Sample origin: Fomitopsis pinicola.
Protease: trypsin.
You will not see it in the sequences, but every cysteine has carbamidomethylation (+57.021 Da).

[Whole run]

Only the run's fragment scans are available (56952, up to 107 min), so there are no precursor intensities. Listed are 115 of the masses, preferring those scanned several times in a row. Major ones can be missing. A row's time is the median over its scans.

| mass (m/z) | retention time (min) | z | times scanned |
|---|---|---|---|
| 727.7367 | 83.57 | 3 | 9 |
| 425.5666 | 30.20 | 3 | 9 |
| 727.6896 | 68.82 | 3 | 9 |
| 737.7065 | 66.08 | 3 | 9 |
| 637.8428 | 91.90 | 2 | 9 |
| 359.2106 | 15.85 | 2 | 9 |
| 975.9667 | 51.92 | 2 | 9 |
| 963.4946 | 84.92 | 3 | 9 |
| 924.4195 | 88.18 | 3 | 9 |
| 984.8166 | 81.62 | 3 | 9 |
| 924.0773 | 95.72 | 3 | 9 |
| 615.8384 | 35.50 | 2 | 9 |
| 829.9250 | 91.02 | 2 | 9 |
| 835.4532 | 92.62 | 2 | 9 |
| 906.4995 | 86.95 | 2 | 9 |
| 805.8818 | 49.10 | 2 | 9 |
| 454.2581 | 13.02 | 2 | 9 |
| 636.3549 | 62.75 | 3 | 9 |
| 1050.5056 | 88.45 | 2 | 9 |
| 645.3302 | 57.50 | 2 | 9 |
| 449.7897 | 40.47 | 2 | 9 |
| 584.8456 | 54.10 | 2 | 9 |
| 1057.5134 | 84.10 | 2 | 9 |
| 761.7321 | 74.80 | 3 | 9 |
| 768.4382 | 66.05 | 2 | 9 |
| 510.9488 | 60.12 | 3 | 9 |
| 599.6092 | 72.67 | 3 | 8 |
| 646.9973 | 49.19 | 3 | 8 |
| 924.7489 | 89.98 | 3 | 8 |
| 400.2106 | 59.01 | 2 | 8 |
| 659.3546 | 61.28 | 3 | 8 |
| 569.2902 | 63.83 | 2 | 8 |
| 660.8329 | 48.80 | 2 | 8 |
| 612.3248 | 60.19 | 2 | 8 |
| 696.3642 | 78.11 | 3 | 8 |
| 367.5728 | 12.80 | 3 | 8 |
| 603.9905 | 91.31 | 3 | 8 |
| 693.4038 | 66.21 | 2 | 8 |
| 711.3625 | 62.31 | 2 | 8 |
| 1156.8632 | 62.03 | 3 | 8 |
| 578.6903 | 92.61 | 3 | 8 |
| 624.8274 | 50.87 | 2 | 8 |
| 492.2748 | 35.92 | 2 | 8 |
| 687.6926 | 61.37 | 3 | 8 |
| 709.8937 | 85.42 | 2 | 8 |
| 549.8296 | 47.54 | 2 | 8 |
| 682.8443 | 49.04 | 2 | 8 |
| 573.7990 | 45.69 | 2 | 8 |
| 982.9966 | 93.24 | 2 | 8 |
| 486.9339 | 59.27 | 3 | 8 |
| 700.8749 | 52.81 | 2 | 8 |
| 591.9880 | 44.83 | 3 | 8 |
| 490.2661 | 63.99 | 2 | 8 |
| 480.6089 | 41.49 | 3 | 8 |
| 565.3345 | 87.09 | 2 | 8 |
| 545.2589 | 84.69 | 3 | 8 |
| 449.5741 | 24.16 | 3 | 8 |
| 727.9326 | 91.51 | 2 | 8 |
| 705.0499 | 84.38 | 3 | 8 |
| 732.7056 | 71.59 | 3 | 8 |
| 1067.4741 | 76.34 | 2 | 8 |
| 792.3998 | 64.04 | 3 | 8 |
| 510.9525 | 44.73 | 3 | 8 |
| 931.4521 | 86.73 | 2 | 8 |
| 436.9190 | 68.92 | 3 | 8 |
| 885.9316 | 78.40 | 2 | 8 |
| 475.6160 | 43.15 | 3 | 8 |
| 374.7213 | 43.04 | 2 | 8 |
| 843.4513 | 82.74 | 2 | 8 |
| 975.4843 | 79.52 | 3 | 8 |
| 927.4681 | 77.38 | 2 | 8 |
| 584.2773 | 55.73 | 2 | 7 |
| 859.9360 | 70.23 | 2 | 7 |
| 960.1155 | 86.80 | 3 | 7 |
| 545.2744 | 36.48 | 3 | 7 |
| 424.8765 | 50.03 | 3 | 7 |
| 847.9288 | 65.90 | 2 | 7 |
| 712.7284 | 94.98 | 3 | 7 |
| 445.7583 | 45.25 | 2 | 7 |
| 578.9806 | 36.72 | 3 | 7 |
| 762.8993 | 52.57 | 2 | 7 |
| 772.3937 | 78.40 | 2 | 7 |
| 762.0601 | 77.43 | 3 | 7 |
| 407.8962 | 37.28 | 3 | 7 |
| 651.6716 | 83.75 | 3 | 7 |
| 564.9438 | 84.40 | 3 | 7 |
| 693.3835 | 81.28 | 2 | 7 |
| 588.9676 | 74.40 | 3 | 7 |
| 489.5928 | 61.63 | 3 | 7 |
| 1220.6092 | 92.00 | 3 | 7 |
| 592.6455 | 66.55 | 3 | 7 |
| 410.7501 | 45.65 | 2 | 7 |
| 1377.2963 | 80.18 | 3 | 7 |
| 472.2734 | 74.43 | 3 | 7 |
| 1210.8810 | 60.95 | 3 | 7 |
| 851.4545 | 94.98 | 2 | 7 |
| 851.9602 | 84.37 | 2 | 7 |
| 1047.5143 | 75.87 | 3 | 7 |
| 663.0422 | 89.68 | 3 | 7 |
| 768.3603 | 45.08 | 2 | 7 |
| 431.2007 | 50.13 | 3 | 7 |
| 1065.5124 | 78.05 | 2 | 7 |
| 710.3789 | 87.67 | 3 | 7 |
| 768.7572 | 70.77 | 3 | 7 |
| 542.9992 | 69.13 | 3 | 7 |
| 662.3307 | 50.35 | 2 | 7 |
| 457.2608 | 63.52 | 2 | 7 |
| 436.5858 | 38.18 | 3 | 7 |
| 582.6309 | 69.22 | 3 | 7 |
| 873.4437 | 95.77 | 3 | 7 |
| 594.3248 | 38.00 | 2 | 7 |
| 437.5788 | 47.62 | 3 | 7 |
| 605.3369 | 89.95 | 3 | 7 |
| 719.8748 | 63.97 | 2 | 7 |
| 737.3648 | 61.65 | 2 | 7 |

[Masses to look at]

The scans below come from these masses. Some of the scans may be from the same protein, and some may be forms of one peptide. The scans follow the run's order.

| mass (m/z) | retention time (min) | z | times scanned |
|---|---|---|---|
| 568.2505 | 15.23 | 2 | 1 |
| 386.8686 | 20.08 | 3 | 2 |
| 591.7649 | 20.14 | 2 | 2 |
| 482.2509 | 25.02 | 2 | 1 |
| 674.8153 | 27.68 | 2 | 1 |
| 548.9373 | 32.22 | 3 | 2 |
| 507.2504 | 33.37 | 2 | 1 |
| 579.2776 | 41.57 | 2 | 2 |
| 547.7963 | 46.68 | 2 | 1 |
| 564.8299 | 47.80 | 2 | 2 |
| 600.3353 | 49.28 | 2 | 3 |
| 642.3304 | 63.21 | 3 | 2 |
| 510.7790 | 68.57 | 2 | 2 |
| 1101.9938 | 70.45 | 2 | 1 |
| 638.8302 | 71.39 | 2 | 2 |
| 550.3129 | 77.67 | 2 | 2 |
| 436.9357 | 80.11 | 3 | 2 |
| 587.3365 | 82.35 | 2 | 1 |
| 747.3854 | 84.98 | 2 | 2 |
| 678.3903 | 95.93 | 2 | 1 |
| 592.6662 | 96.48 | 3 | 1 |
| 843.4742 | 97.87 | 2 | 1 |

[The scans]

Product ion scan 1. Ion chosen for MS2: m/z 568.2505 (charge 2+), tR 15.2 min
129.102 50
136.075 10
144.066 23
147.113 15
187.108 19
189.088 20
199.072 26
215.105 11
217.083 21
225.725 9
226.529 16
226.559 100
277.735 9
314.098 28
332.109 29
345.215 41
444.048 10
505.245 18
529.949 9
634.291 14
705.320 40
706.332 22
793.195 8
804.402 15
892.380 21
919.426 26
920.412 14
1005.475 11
Fragment annotation: 147.113 y1+ +K | 345.215 y3+ +PT | 505.245 y4+ +C | 634.291 y5+ +E | 705.320 y6+ +A | 804.402 y7+ +V | 919.426 y8+ +D | 217.083 b2+ +DT | 332.109 b3+ +D | 129.102 y1-H2O+ | 199.072 b2-H2O+ | 314.098 b3-H2O+ | 189.088 a2+ | 187.108 internal-DV-CO | 215.105 internal-DV
Best hit: DTDVAECPTK (very high, 99%)
Protein: chitin deacetylase (FOMPIDRAFT_51929, S8E7Z5, Fomitopsis schrenkii)

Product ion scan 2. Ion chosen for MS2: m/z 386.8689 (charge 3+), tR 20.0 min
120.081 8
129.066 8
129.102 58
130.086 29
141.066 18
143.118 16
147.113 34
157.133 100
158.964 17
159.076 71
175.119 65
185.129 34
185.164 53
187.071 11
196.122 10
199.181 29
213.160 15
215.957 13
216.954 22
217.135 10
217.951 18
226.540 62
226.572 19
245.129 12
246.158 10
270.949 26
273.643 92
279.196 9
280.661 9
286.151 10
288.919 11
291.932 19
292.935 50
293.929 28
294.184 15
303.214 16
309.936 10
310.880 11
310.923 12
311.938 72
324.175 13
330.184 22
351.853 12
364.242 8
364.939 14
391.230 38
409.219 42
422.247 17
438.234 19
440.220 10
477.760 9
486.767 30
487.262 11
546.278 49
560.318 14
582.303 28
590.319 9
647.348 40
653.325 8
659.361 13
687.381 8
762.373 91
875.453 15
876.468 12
Fragment annotation: 147.113 y1+ +K | 294.184 y2+ +F | 391.230 y3+ +P | 196.122 y3++ | 590.319 y6+ +AGA | 687.381 y7+ +P | 422.247 y8++ +R | 486.767 y9++ +E | 187.071 b2+ +DA | 129.102 y1-H2O+ | 130.086 y1-NH3+ | 477.760 y9-H2O++ | 159.076 a2+ | 120.081 imm. F
Best hit: DAERPAGAPFK (very high, 99%)
Protein: Ubiquitin-like modifier-activating enzyme ATG7 (FOMPIDRAFT_1022889, S8EGC3, Fomitopsis schrenkii)
Likely also present: VLAIDSGAEKR, 3+, precursor 386.89. Ions: 175.119 y1+ | 213.160 b2+ | 303.214 y2+ | 560.318 y5+ | 647.348 y6+ | 762.373 y7+ | 875.453 y8+

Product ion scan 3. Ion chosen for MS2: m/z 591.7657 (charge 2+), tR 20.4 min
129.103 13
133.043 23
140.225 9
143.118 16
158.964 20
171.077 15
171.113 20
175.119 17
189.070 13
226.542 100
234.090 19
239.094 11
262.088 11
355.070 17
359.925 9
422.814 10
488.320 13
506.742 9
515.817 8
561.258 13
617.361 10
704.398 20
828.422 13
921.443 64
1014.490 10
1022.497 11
Fragment annotation: 175.119 y1+ +R | 488.320 y4+ +TVL | 617.361 y5+ +E | 704.398 y6+ +S | 921.443 y8+ +GC | 1022.497 y9+ +T | 262.088 b2+ +CT | 133.043 a1+ | 234.090 a2+
Best hit: CTGCSETVLR (very high, 99%)
Protein: Ubiquitin-like modifier-activating enzyme ATG7 (FOMPIDRAFT_1022889, S8EGC3, Fomitopsis schrenkii)

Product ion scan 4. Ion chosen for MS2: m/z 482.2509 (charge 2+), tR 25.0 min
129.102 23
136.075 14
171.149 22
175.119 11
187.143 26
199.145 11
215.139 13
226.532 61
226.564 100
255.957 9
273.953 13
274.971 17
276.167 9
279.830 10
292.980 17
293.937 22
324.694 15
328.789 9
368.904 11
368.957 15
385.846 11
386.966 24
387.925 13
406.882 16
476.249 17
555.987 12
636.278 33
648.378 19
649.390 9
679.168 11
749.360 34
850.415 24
Fragment annotation: 175.119 y1+ +R | 276.167 y2+ +T | 476.249 y4+ +AE | 636.278 y5+ +C | 749.360 y6+ +I | 850.415 y7+ +T | 215.139 b2+ +IT | 187.143 a2+
Best hit: ITICAETR (moderate, 75%); alternatively LTICAETR (very low, 25%)
I/L variants: identical fragment masses.
Protein: ARM repeat-containing protein (FOMPIDRAFT_148769, S8FBW6, Fomitopsis schrenkii)

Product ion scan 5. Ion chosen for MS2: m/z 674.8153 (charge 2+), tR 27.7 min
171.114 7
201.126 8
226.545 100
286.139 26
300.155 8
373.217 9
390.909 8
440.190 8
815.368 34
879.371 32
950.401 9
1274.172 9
Fragment annotation: 373.217 y3+ +PTR | 879.371 y7+ | 440.190 y7++ | 950.401 y8+ +A | 171.114 b2+ +VA | 286.139 b3+ +D | 815.368 y7-CH4SO+ | 300.155 internal-ADL
Best hit: VADLAPM[+15.9949]M[+15.9949]DPTR (high, 90%)
Protein: Ubiquitin-like modifier-activating enzyme ATG7 (FOMPIDRAFT_1022889, S8EGC3, Fomitopsis schrenkii)

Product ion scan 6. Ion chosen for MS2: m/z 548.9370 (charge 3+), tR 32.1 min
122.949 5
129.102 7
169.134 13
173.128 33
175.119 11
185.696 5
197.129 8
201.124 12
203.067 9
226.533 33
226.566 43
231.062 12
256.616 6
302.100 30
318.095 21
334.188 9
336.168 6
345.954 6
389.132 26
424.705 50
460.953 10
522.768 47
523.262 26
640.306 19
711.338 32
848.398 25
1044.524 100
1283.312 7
Fragment annotation: 175.119 y1+ +R | 640.306 y6+ | 711.338 y7+ +A | 848.398 y8+ +H | 424.705 y8++ | 1044.524 y10+ +PV | 522.768 y10++ | 201.124 b2+ +LS | 173.128 a2+ | 169.134 internal-VP-CO | 197.129 internal-VP | 203.067 internal-SD | 231.062 internal-DD | 302.100 internal-DDA | 318.095 internal-SDD | 334.188 internal-PVH | 389.132 internal-SDDA
Best hit: LSDDAVPVHASYSAGR (high, 90%)
Protein: Ubiquitin-like modifier-activating enzyme ATG7 (FOMPIDRAFT_1022889, S8EGC3, Fomitopsis schrenkii)

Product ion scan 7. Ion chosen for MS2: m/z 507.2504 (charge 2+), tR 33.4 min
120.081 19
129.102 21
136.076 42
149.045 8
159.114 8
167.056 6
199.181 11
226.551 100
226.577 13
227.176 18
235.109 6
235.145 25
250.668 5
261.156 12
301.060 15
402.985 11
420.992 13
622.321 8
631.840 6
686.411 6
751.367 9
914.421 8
Fragment annotation: 261.156 y2+ +NK | 622.321 y5+ +DFV | 751.367 y6+ +E | 914.421 y7+ +Y | 129.102 y1-H2O+ | 235.145 a2+ | 120.081 imm. F | 136.076 imm. Y
Best hit: VYEDFVNK (very high, 99%)
Protein: V-type proton ATPase subunit C (FOMPIDRAFT_135508, S8EIN5, Fomitopsis schrenkii)

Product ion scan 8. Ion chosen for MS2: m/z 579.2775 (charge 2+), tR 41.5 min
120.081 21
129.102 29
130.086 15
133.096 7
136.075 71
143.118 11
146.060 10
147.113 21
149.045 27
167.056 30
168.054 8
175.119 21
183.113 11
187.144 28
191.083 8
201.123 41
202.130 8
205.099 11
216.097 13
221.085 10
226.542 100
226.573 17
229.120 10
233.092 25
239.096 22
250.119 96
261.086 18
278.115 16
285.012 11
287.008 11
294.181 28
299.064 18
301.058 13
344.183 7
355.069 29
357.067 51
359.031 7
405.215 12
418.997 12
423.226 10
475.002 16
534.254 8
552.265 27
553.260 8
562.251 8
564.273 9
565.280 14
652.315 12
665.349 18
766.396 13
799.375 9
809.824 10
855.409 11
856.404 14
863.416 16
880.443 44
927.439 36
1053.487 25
Fragment annotation: 147.113 y1+ +K | 294.181 y2+ +F | 423.226 y3+ +E | 552.265 y4+ +E | 665.349 y5+ +I | 766.396 y6+ +T | 880.443 y7+ +N | 278.115 b2+ +NY | 129.102 y1-H2O+ | 130.086 y1-NH3+ | 405.215 y3-H2O+ | 534.254 y4-H2O+ | 863.416 y7-NH3+ | 261.086 b2-NH3+ | 250.119 a2+ | 344.183 internal-TIE | 120.081 imm. F | 136.075 imm. Y
Best hit: NYNTIEEFK (very high, 99%)
Protein: Ubiquitin-like modifier-activating enzyme ATG7 (FOMPIDRAFT_1022889, S8EGC3, Fomitopsis schrenkii)

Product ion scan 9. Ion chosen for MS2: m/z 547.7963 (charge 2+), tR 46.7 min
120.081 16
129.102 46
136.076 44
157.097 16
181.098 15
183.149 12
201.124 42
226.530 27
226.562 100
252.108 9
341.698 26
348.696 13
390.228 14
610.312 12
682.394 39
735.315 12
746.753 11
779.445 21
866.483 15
Fragment annotation: 682.394 y6+ | 341.698 y6++ | 779.445 y7+ +P | 390.228 y7++ | 866.483 y8+ +S | 201.124 a2+
Best hit: DISPPPELAR (high, 90%)
Protein: ARM repeat-containing protein (FOMPIDRAFT_148769, S8FBW6, Fomitopsis schrenkii)

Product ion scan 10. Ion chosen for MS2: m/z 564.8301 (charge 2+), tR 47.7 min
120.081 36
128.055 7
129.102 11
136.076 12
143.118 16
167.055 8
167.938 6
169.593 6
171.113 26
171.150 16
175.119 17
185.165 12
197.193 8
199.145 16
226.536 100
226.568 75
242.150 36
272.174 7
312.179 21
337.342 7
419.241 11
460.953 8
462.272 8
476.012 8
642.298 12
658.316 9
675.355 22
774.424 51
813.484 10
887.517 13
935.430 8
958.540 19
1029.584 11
Fragment annotation: 175.119 y1+ +R | 272.174 y2+ +P | 419.241 y3+ +F | 675.355 y5+ +QQ | 774.424 y6+ +V | 887.517 y7+ +I | 958.540 y8+ +A | 1029.584 y9+ +A | 171.113 b2+ +VA | 242.150 b3+ +A | 143.118 a2+ | 120.081 imm. F
Best hit: VAAIVQQFPR (very high, 99%)
Protein: ARM repeat-containing protein (FOMPIDRAFT_148769, S8FBW6, Fomitopsis schrenkii)

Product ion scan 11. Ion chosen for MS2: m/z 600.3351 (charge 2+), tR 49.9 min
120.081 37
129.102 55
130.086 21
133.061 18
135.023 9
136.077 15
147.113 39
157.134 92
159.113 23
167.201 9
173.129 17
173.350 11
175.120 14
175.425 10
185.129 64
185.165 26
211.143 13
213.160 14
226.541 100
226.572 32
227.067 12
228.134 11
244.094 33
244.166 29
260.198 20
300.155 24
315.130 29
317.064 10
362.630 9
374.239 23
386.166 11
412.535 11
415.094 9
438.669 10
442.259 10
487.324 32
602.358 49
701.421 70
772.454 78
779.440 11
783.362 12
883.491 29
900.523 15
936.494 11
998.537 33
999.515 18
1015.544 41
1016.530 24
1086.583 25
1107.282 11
Fragment annotation: 147.113 y1+ +K | 260.198 y2+ +L | 374.239 y3+ +N | 487.324 y4+ +L | 602.358 y5+ +D | 701.421 y6+ +V | 772.454 y7+ +A | 900.523 y8+ +Q | 1015.544 y9+ +D | 1086.583 y10+ +A | 185.129 b2+ +LA | 300.155 b3+ +D | 129.102 y1-H2O+ | 130.086 y1-NH3+ | 883.491 y8-NH3+ | 157.134 a2+ | 228.134 internal-LN | 244.094 internal-DQ | 315.130 internal-ADQ | 386.166 internal-ADQA
Best hit: LADQAVDLNLK (very high, 99%)
Protein: Ubiquitin-like modifier-activating enzyme ATG7 (FOMPIDRAFT_1022889, S8EGC3, Fomitopsis schrenkii)

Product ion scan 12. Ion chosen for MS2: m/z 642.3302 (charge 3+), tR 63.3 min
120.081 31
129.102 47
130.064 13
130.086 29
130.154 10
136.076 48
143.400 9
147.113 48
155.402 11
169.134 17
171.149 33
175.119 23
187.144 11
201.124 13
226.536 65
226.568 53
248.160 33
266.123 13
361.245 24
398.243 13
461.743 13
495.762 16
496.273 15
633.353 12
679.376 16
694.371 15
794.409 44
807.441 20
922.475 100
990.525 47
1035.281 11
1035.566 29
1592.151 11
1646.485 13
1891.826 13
Fragment annotation: 175.119 y1+ +R | 679.376 y5+ | 794.409 y6+ +D | 990.525 y8+ +PV | 495.762 y8++ | 266.123 b2+ +QH | 136.076 imm. Y
Best hit: QHVLVNDEPVDDYLLR (high, 90%)
Protein: V-type proton ATPase subunit C (FOMPIDRAFT_135508, S8EIN5, Fomitopsis schrenkii)

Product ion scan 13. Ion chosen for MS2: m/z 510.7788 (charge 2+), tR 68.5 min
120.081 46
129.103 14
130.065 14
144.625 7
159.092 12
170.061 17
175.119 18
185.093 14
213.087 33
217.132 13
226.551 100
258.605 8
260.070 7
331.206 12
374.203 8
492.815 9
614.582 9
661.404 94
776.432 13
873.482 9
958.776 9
Fragment annotation: 175.119 y1+ +R | 661.404 y5+ | 331.206 y5++ | 776.432 y6+ +D | 873.482 y7+ +P | 217.132 a2+ | 185.093 internal-PD-CO | 213.087 internal-PD | 120.081 imm. F
Best hit: FPDPLYIR (high, 90%)
Protein: ARM repeat-containing protein (FOMPIDRAFT_148769, S8FBW6, Fomitopsis schrenkii)

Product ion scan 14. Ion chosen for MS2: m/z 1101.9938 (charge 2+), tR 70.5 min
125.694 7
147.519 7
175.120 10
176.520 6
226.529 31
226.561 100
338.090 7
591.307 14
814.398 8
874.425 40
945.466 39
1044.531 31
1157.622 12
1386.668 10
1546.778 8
Fragment annotation: 175.120 y1+ +R | 591.307 y5+ | 874.425 y8+ +PAD | 945.466 y9+ +A | 1044.531 y10+ +V | 1157.622 y11+ +I | 1386.668 y13+ +ND
Best hit: LGCYYCNDIVAPADSLTDR (high, 90%)
Protein: Ubiquitin-like modifier-activating enzyme ATG7 (FOMPIDRAFT_1022889, S8EGC3, Fomitopsis schrenkii)

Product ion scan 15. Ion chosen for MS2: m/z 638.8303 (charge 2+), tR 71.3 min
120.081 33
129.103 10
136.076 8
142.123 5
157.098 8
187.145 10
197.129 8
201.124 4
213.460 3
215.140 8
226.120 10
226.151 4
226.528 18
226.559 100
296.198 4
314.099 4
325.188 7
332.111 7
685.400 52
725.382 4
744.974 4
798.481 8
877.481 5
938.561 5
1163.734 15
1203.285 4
Fragment annotation: 685.400 y6+ | 798.481 y7+ +L | 332.111 b3+ +ESD | 314.099 b3-H2O+ | 325.188 internal-LPN | 120.081 imm. F
Best hit: ESDFLPNLVSR (high, 90%)
Protein: ARM repeat-containing protein (FOMPIDRAFT_148769, S8FBW6, Fomitopsis schrenkii)

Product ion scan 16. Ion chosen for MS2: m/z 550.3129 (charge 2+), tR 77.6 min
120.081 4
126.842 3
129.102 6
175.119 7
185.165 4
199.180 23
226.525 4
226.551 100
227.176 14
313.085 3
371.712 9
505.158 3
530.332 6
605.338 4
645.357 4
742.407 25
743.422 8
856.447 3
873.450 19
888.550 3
Fragment annotation: 175.119 y1+ +R | 530.332 y4+ +LLE | 645.357 y5+ +D | 742.407 y6+ +P | 371.712 y6++ | 873.450 y7+ +M | 227.176 b2+ +LI | 199.180 a2+
Best hit: LIMPDLLER (very high, 99%)
Protein: ARM repeat-containing protein (FOMPIDRAFT_148769, S8FBW6, Fomitopsis schrenkii)

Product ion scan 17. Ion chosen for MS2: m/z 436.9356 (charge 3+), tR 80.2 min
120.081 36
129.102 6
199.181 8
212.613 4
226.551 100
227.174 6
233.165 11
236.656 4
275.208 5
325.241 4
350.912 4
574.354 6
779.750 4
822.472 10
Fragment annotation: 275.208 y2+ +KK | 574.354 y5+ +ADL | 822.472 y7+ +TF | 129.102 y1-H2O+ | 233.165 a2+ | 120.081 imm. F
Best hit: FLLITFADLKK (low, 45%); alternatively FLLLTFADLKK (low, 45%)
I/L variants: identical fragment masses.
Protein: Ubiquitin-like modifier-activating enzyme ATG7 (FOMPIDRAFT_1022889, S8EGC3, Fomitopsis schrenkii)

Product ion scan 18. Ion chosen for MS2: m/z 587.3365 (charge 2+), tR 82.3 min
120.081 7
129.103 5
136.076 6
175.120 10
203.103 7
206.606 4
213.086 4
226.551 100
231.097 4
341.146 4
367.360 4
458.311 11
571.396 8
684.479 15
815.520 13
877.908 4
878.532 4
Fragment annotation: 175.120 y1+ +R | 458.311 y4+ +GLL | 571.396 y5+ +I | 684.479 y6+ +L | 815.520 y7+ +M | 341.146 b4-H2O+
Best hit: AGTEMLIGLLR (very high, 99%)
Protein: ARM repeat-containing protein (FOMPIDRAFT_148769, S8FBW6, Fomitopsis schrenkii)

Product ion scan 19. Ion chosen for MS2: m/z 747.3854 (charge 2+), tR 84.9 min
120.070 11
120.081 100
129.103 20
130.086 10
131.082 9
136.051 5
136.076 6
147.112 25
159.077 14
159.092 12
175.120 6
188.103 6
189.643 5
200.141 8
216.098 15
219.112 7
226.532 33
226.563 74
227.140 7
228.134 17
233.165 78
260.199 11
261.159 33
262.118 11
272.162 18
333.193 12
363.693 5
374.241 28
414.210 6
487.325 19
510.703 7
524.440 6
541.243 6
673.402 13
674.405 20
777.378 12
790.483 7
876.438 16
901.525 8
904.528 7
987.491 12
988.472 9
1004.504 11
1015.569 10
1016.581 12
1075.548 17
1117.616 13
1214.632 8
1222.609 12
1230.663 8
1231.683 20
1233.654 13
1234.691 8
Fragment annotation: 147.112 y1+ +K | 333.193 y2+ +W | 777.378 y6+ | 876.438 y7+ +V | 1004.504 y8+ +Q | 1075.548 y9+ +A | 1222.609 y10+ +F | 159.077 b2+ +SA | 272.162 b3+ +L | 129.103 y1-H2O+ | 130.086 y1-NH3+ | 131.082 a2+ | 120.081 imm. F | 159.092 imm. W
Best hit: SALFAQVSDEIWK (very high, 99%)
Protein: Ubiquitin-like modifier-activating enzyme ATG7 (FOMPIDRAFT_1022889, S8EGC3, Fomitopsis schrenkii)

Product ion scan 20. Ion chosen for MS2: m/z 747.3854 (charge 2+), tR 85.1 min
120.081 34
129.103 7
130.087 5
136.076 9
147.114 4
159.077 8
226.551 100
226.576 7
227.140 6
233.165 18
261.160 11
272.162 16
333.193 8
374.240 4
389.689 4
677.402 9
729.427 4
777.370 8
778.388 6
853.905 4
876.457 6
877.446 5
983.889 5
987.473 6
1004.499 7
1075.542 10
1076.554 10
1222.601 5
The same precursor as scan 19 and at about the same time. Recurring here: scan 19's b3+, y1+, y2+, y6+, y7+, y8+, y9+ and y10+.
Fragment annotation: 147.114 y1+ +K | 333.193 y2+ +W | 777.370 y6+ | 876.457 y7+ +V | 1004.499 y8+ +Q | 1075.542 y9+ +A | 1222.601 y10+ +F | 159.077 b2+ +SA | 272.162 b3+ +L | 129.103 y1-H2O+ | 130.087 y1-NH3+ | 987.473 y8-NH3+ | 120.081 imm. F | 1076.554 y9+ 13C
Best hit: SALFAQVSDEIWK (very high, 99%)
Protein: Ubiquitin-like modifier-activating enzyme ATG7 (FOMPIDRAFT_1022889, S8EGC3, Fomitopsis schrenkii)

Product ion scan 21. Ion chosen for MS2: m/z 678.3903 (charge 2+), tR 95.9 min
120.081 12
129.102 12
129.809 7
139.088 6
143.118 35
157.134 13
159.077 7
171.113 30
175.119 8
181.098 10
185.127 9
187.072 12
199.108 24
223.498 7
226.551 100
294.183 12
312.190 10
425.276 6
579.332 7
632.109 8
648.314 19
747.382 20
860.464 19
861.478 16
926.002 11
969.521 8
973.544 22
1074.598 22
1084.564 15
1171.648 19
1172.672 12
Fragment annotation: 175.119 y1+ +R | 648.314 y4+ +FYY | 747.382 y5+ +V | 860.464 y6+ +L | 973.544 y7+ +L | 1074.598 y8+ +T | 1171.648 y9+ +P | 185.127 b2+ +AL | 157.134 a2+ | 294.183 internal-LPT-H2O | 312.190 internal-LPT | 425.276 internal-LPTL | 120.081 imm. F
Best hit: ALPTLLVFYYR (very high, 99%)
Protein: ARM repeat-containing protein (FOMPIDRAFT_148769, S8FBW6, Fomitopsis schrenkii)

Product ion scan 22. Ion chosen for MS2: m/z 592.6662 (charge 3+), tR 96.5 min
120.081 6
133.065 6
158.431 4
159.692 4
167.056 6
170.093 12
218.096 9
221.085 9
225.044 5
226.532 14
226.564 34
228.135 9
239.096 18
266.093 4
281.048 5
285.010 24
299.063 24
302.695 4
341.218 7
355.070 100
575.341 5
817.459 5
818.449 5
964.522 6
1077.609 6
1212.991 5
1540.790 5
Fragment annotation: 817.459 y7+ | 964.522 y8+ +F | 1077.609 y9+ +L | 218.096 a2+ | 120.081 imm. F
Best hit: NMINILLFVAEQSKR (low, 60%)
Protein: ARM repeat-containing protein (FOMPIDRAFT_148769, S8FBW6, Fomitopsis schrenkii), if the peptide is right

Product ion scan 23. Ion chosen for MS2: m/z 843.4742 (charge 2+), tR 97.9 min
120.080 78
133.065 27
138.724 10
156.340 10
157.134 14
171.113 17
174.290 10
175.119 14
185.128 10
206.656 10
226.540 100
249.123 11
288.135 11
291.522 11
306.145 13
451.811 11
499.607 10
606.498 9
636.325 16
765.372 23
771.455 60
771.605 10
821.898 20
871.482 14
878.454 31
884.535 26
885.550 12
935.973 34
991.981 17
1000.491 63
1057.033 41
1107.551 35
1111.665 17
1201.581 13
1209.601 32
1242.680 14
Fragment annotation: 175.119 y1+ +R | 771.455 y6+ | 884.535 y7+ +I | 1111.665 y9+ +NL | 185.128 b2+ +AI | 157.134 a2+
Best hit: AISTAMNLIPIVWTR (high, 90%)
Protein: chitin deacetylase (FOMPIDRAFT_51929, S8E7Z5, Fomitopsis schrenkii)

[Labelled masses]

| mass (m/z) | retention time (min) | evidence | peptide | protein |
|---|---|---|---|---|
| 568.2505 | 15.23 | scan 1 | DTDVAECPTK | chitin deacetylase (S8E7Z5) |
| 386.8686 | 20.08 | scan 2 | DAERPAGAPFK | Ubiquitin-like modifier-activating enzyme ATG7 (S8EGC3) |
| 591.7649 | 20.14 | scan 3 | CTGCSETVLR | Ubiquitin-like modifier-activating enzyme ATG7 (S8EGC3) |
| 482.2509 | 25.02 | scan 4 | ITICAETR (I or L uncertain) | ARM repeat-containing protein (S8FBW6) |
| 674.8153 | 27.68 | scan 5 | VADLAPM[+15.9949]M[+15.9949]DPTR | Ubiquitin-like modifier-activating enzyme ATG7 (S8EGC3) |
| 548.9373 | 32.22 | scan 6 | LSDDAVPVHASYSAGR | Ubiquitin-like modifier-activating enzyme ATG7 (S8EGC3) |
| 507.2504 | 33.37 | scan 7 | VYEDFVNK | V-type proton ATPase subunit C (S8EIN5) |
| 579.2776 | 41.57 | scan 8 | NYNTIEEFK | Ubiquitin-like modifier-activating enzyme ATG7 (S8EGC3) |
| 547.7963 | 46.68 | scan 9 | DISPPPELAR | ARM repeat-containing protein (S8FBW6) |
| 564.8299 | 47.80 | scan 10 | VAAIVQQFPR | ARM repeat-containing protein (S8FBW6) |
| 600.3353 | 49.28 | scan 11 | LADQAVDLNLK | Ubiquitin-like modifier-activating enzyme ATG7 (S8EGC3) |
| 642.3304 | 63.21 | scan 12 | QHVLVNDEPVDDYLLR | V-type proton ATPase subunit C (S8EIN5) |
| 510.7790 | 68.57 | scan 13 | FPDPLYIR | ARM repeat-containing protein (S8FBW6) |
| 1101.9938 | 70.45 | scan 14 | LGCYYCNDIVAPADSLTDR | Ubiquitin-like modifier-activating enzyme ATG7 (S8EGC3) |
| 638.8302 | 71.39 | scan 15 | ESDFLPNLVSR | ARM repeat-containing protein (S8FBW6) |
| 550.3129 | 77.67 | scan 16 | LIMPDLLER | ARM repeat-containing protein (S8FBW6) |
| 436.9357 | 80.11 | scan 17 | FLLITFADLKK (I or L uncertain) | Ubiquitin-like modifier-activating enzyme ATG7 (S8EGC3) |
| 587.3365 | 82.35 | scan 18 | AGTEMLIGLLR | ARM repeat-containing protein (S8FBW6) |
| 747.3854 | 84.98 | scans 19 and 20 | SALFAQVSDEIWK | Ubiquitin-like modifier-activating enzyme ATG7 (S8EGC3) |
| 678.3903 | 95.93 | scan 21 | ALPTLLVFYYR | ARM repeat-containing protein (S8FBW6) |
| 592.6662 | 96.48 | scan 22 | NMINILLFVAEQSKR (uncertain) | ARM repeat-containing protein (S8FBW6), if the peptide is right |
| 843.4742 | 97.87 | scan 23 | AISTAMNLIPIVWTR | chitin deacetylase (S8E7Z5) |

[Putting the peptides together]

- Scans 1 and 23: 2 peptides of chitin deacetylase (FOMPIDRAFT_51929, S8E7Z5, Fomitopsis schrenkii). These scans cover residues 197-206 and 314-328 of its 442 residues.
- Scans 2, 3, 5, 6, 8, 11, 14, 17, 19 and 20: 9 peptides of Ubiquitin-like modifier-activating enzyme ATG7 (FOMPIDRAFT_1022889, S8EGC3, Fomitopsis schrenkii). These scans cover residues 31-46, 89-97, 102-114, 128-138, 261-271, 308-330, 515-533 and 619-628 of its 682 residues.
- Scans 4, 9, 10, 13, 15, 16, 18 and 21: 8 peptides of ARM repeat-containing protein (FOMPIDRAFT_148769, S8FBW6, Fomitopsis schrenkii). These scans cover residues 61-68, 475-483, 1265-1274, 1400-1410, 1465-1475, 1622-1629, 1637-1646 and 1752-1762 of its 1935 residues. Scan 22 may belong here too.
- Scans 7 and 12: 2 peptides of V-type proton ATPase subunit C (FOMPIDRAFT_135508, S8EIN5, Fomitopsis schrenkii). These scans cover residues 94-109 and 239-246 of its 392 residues.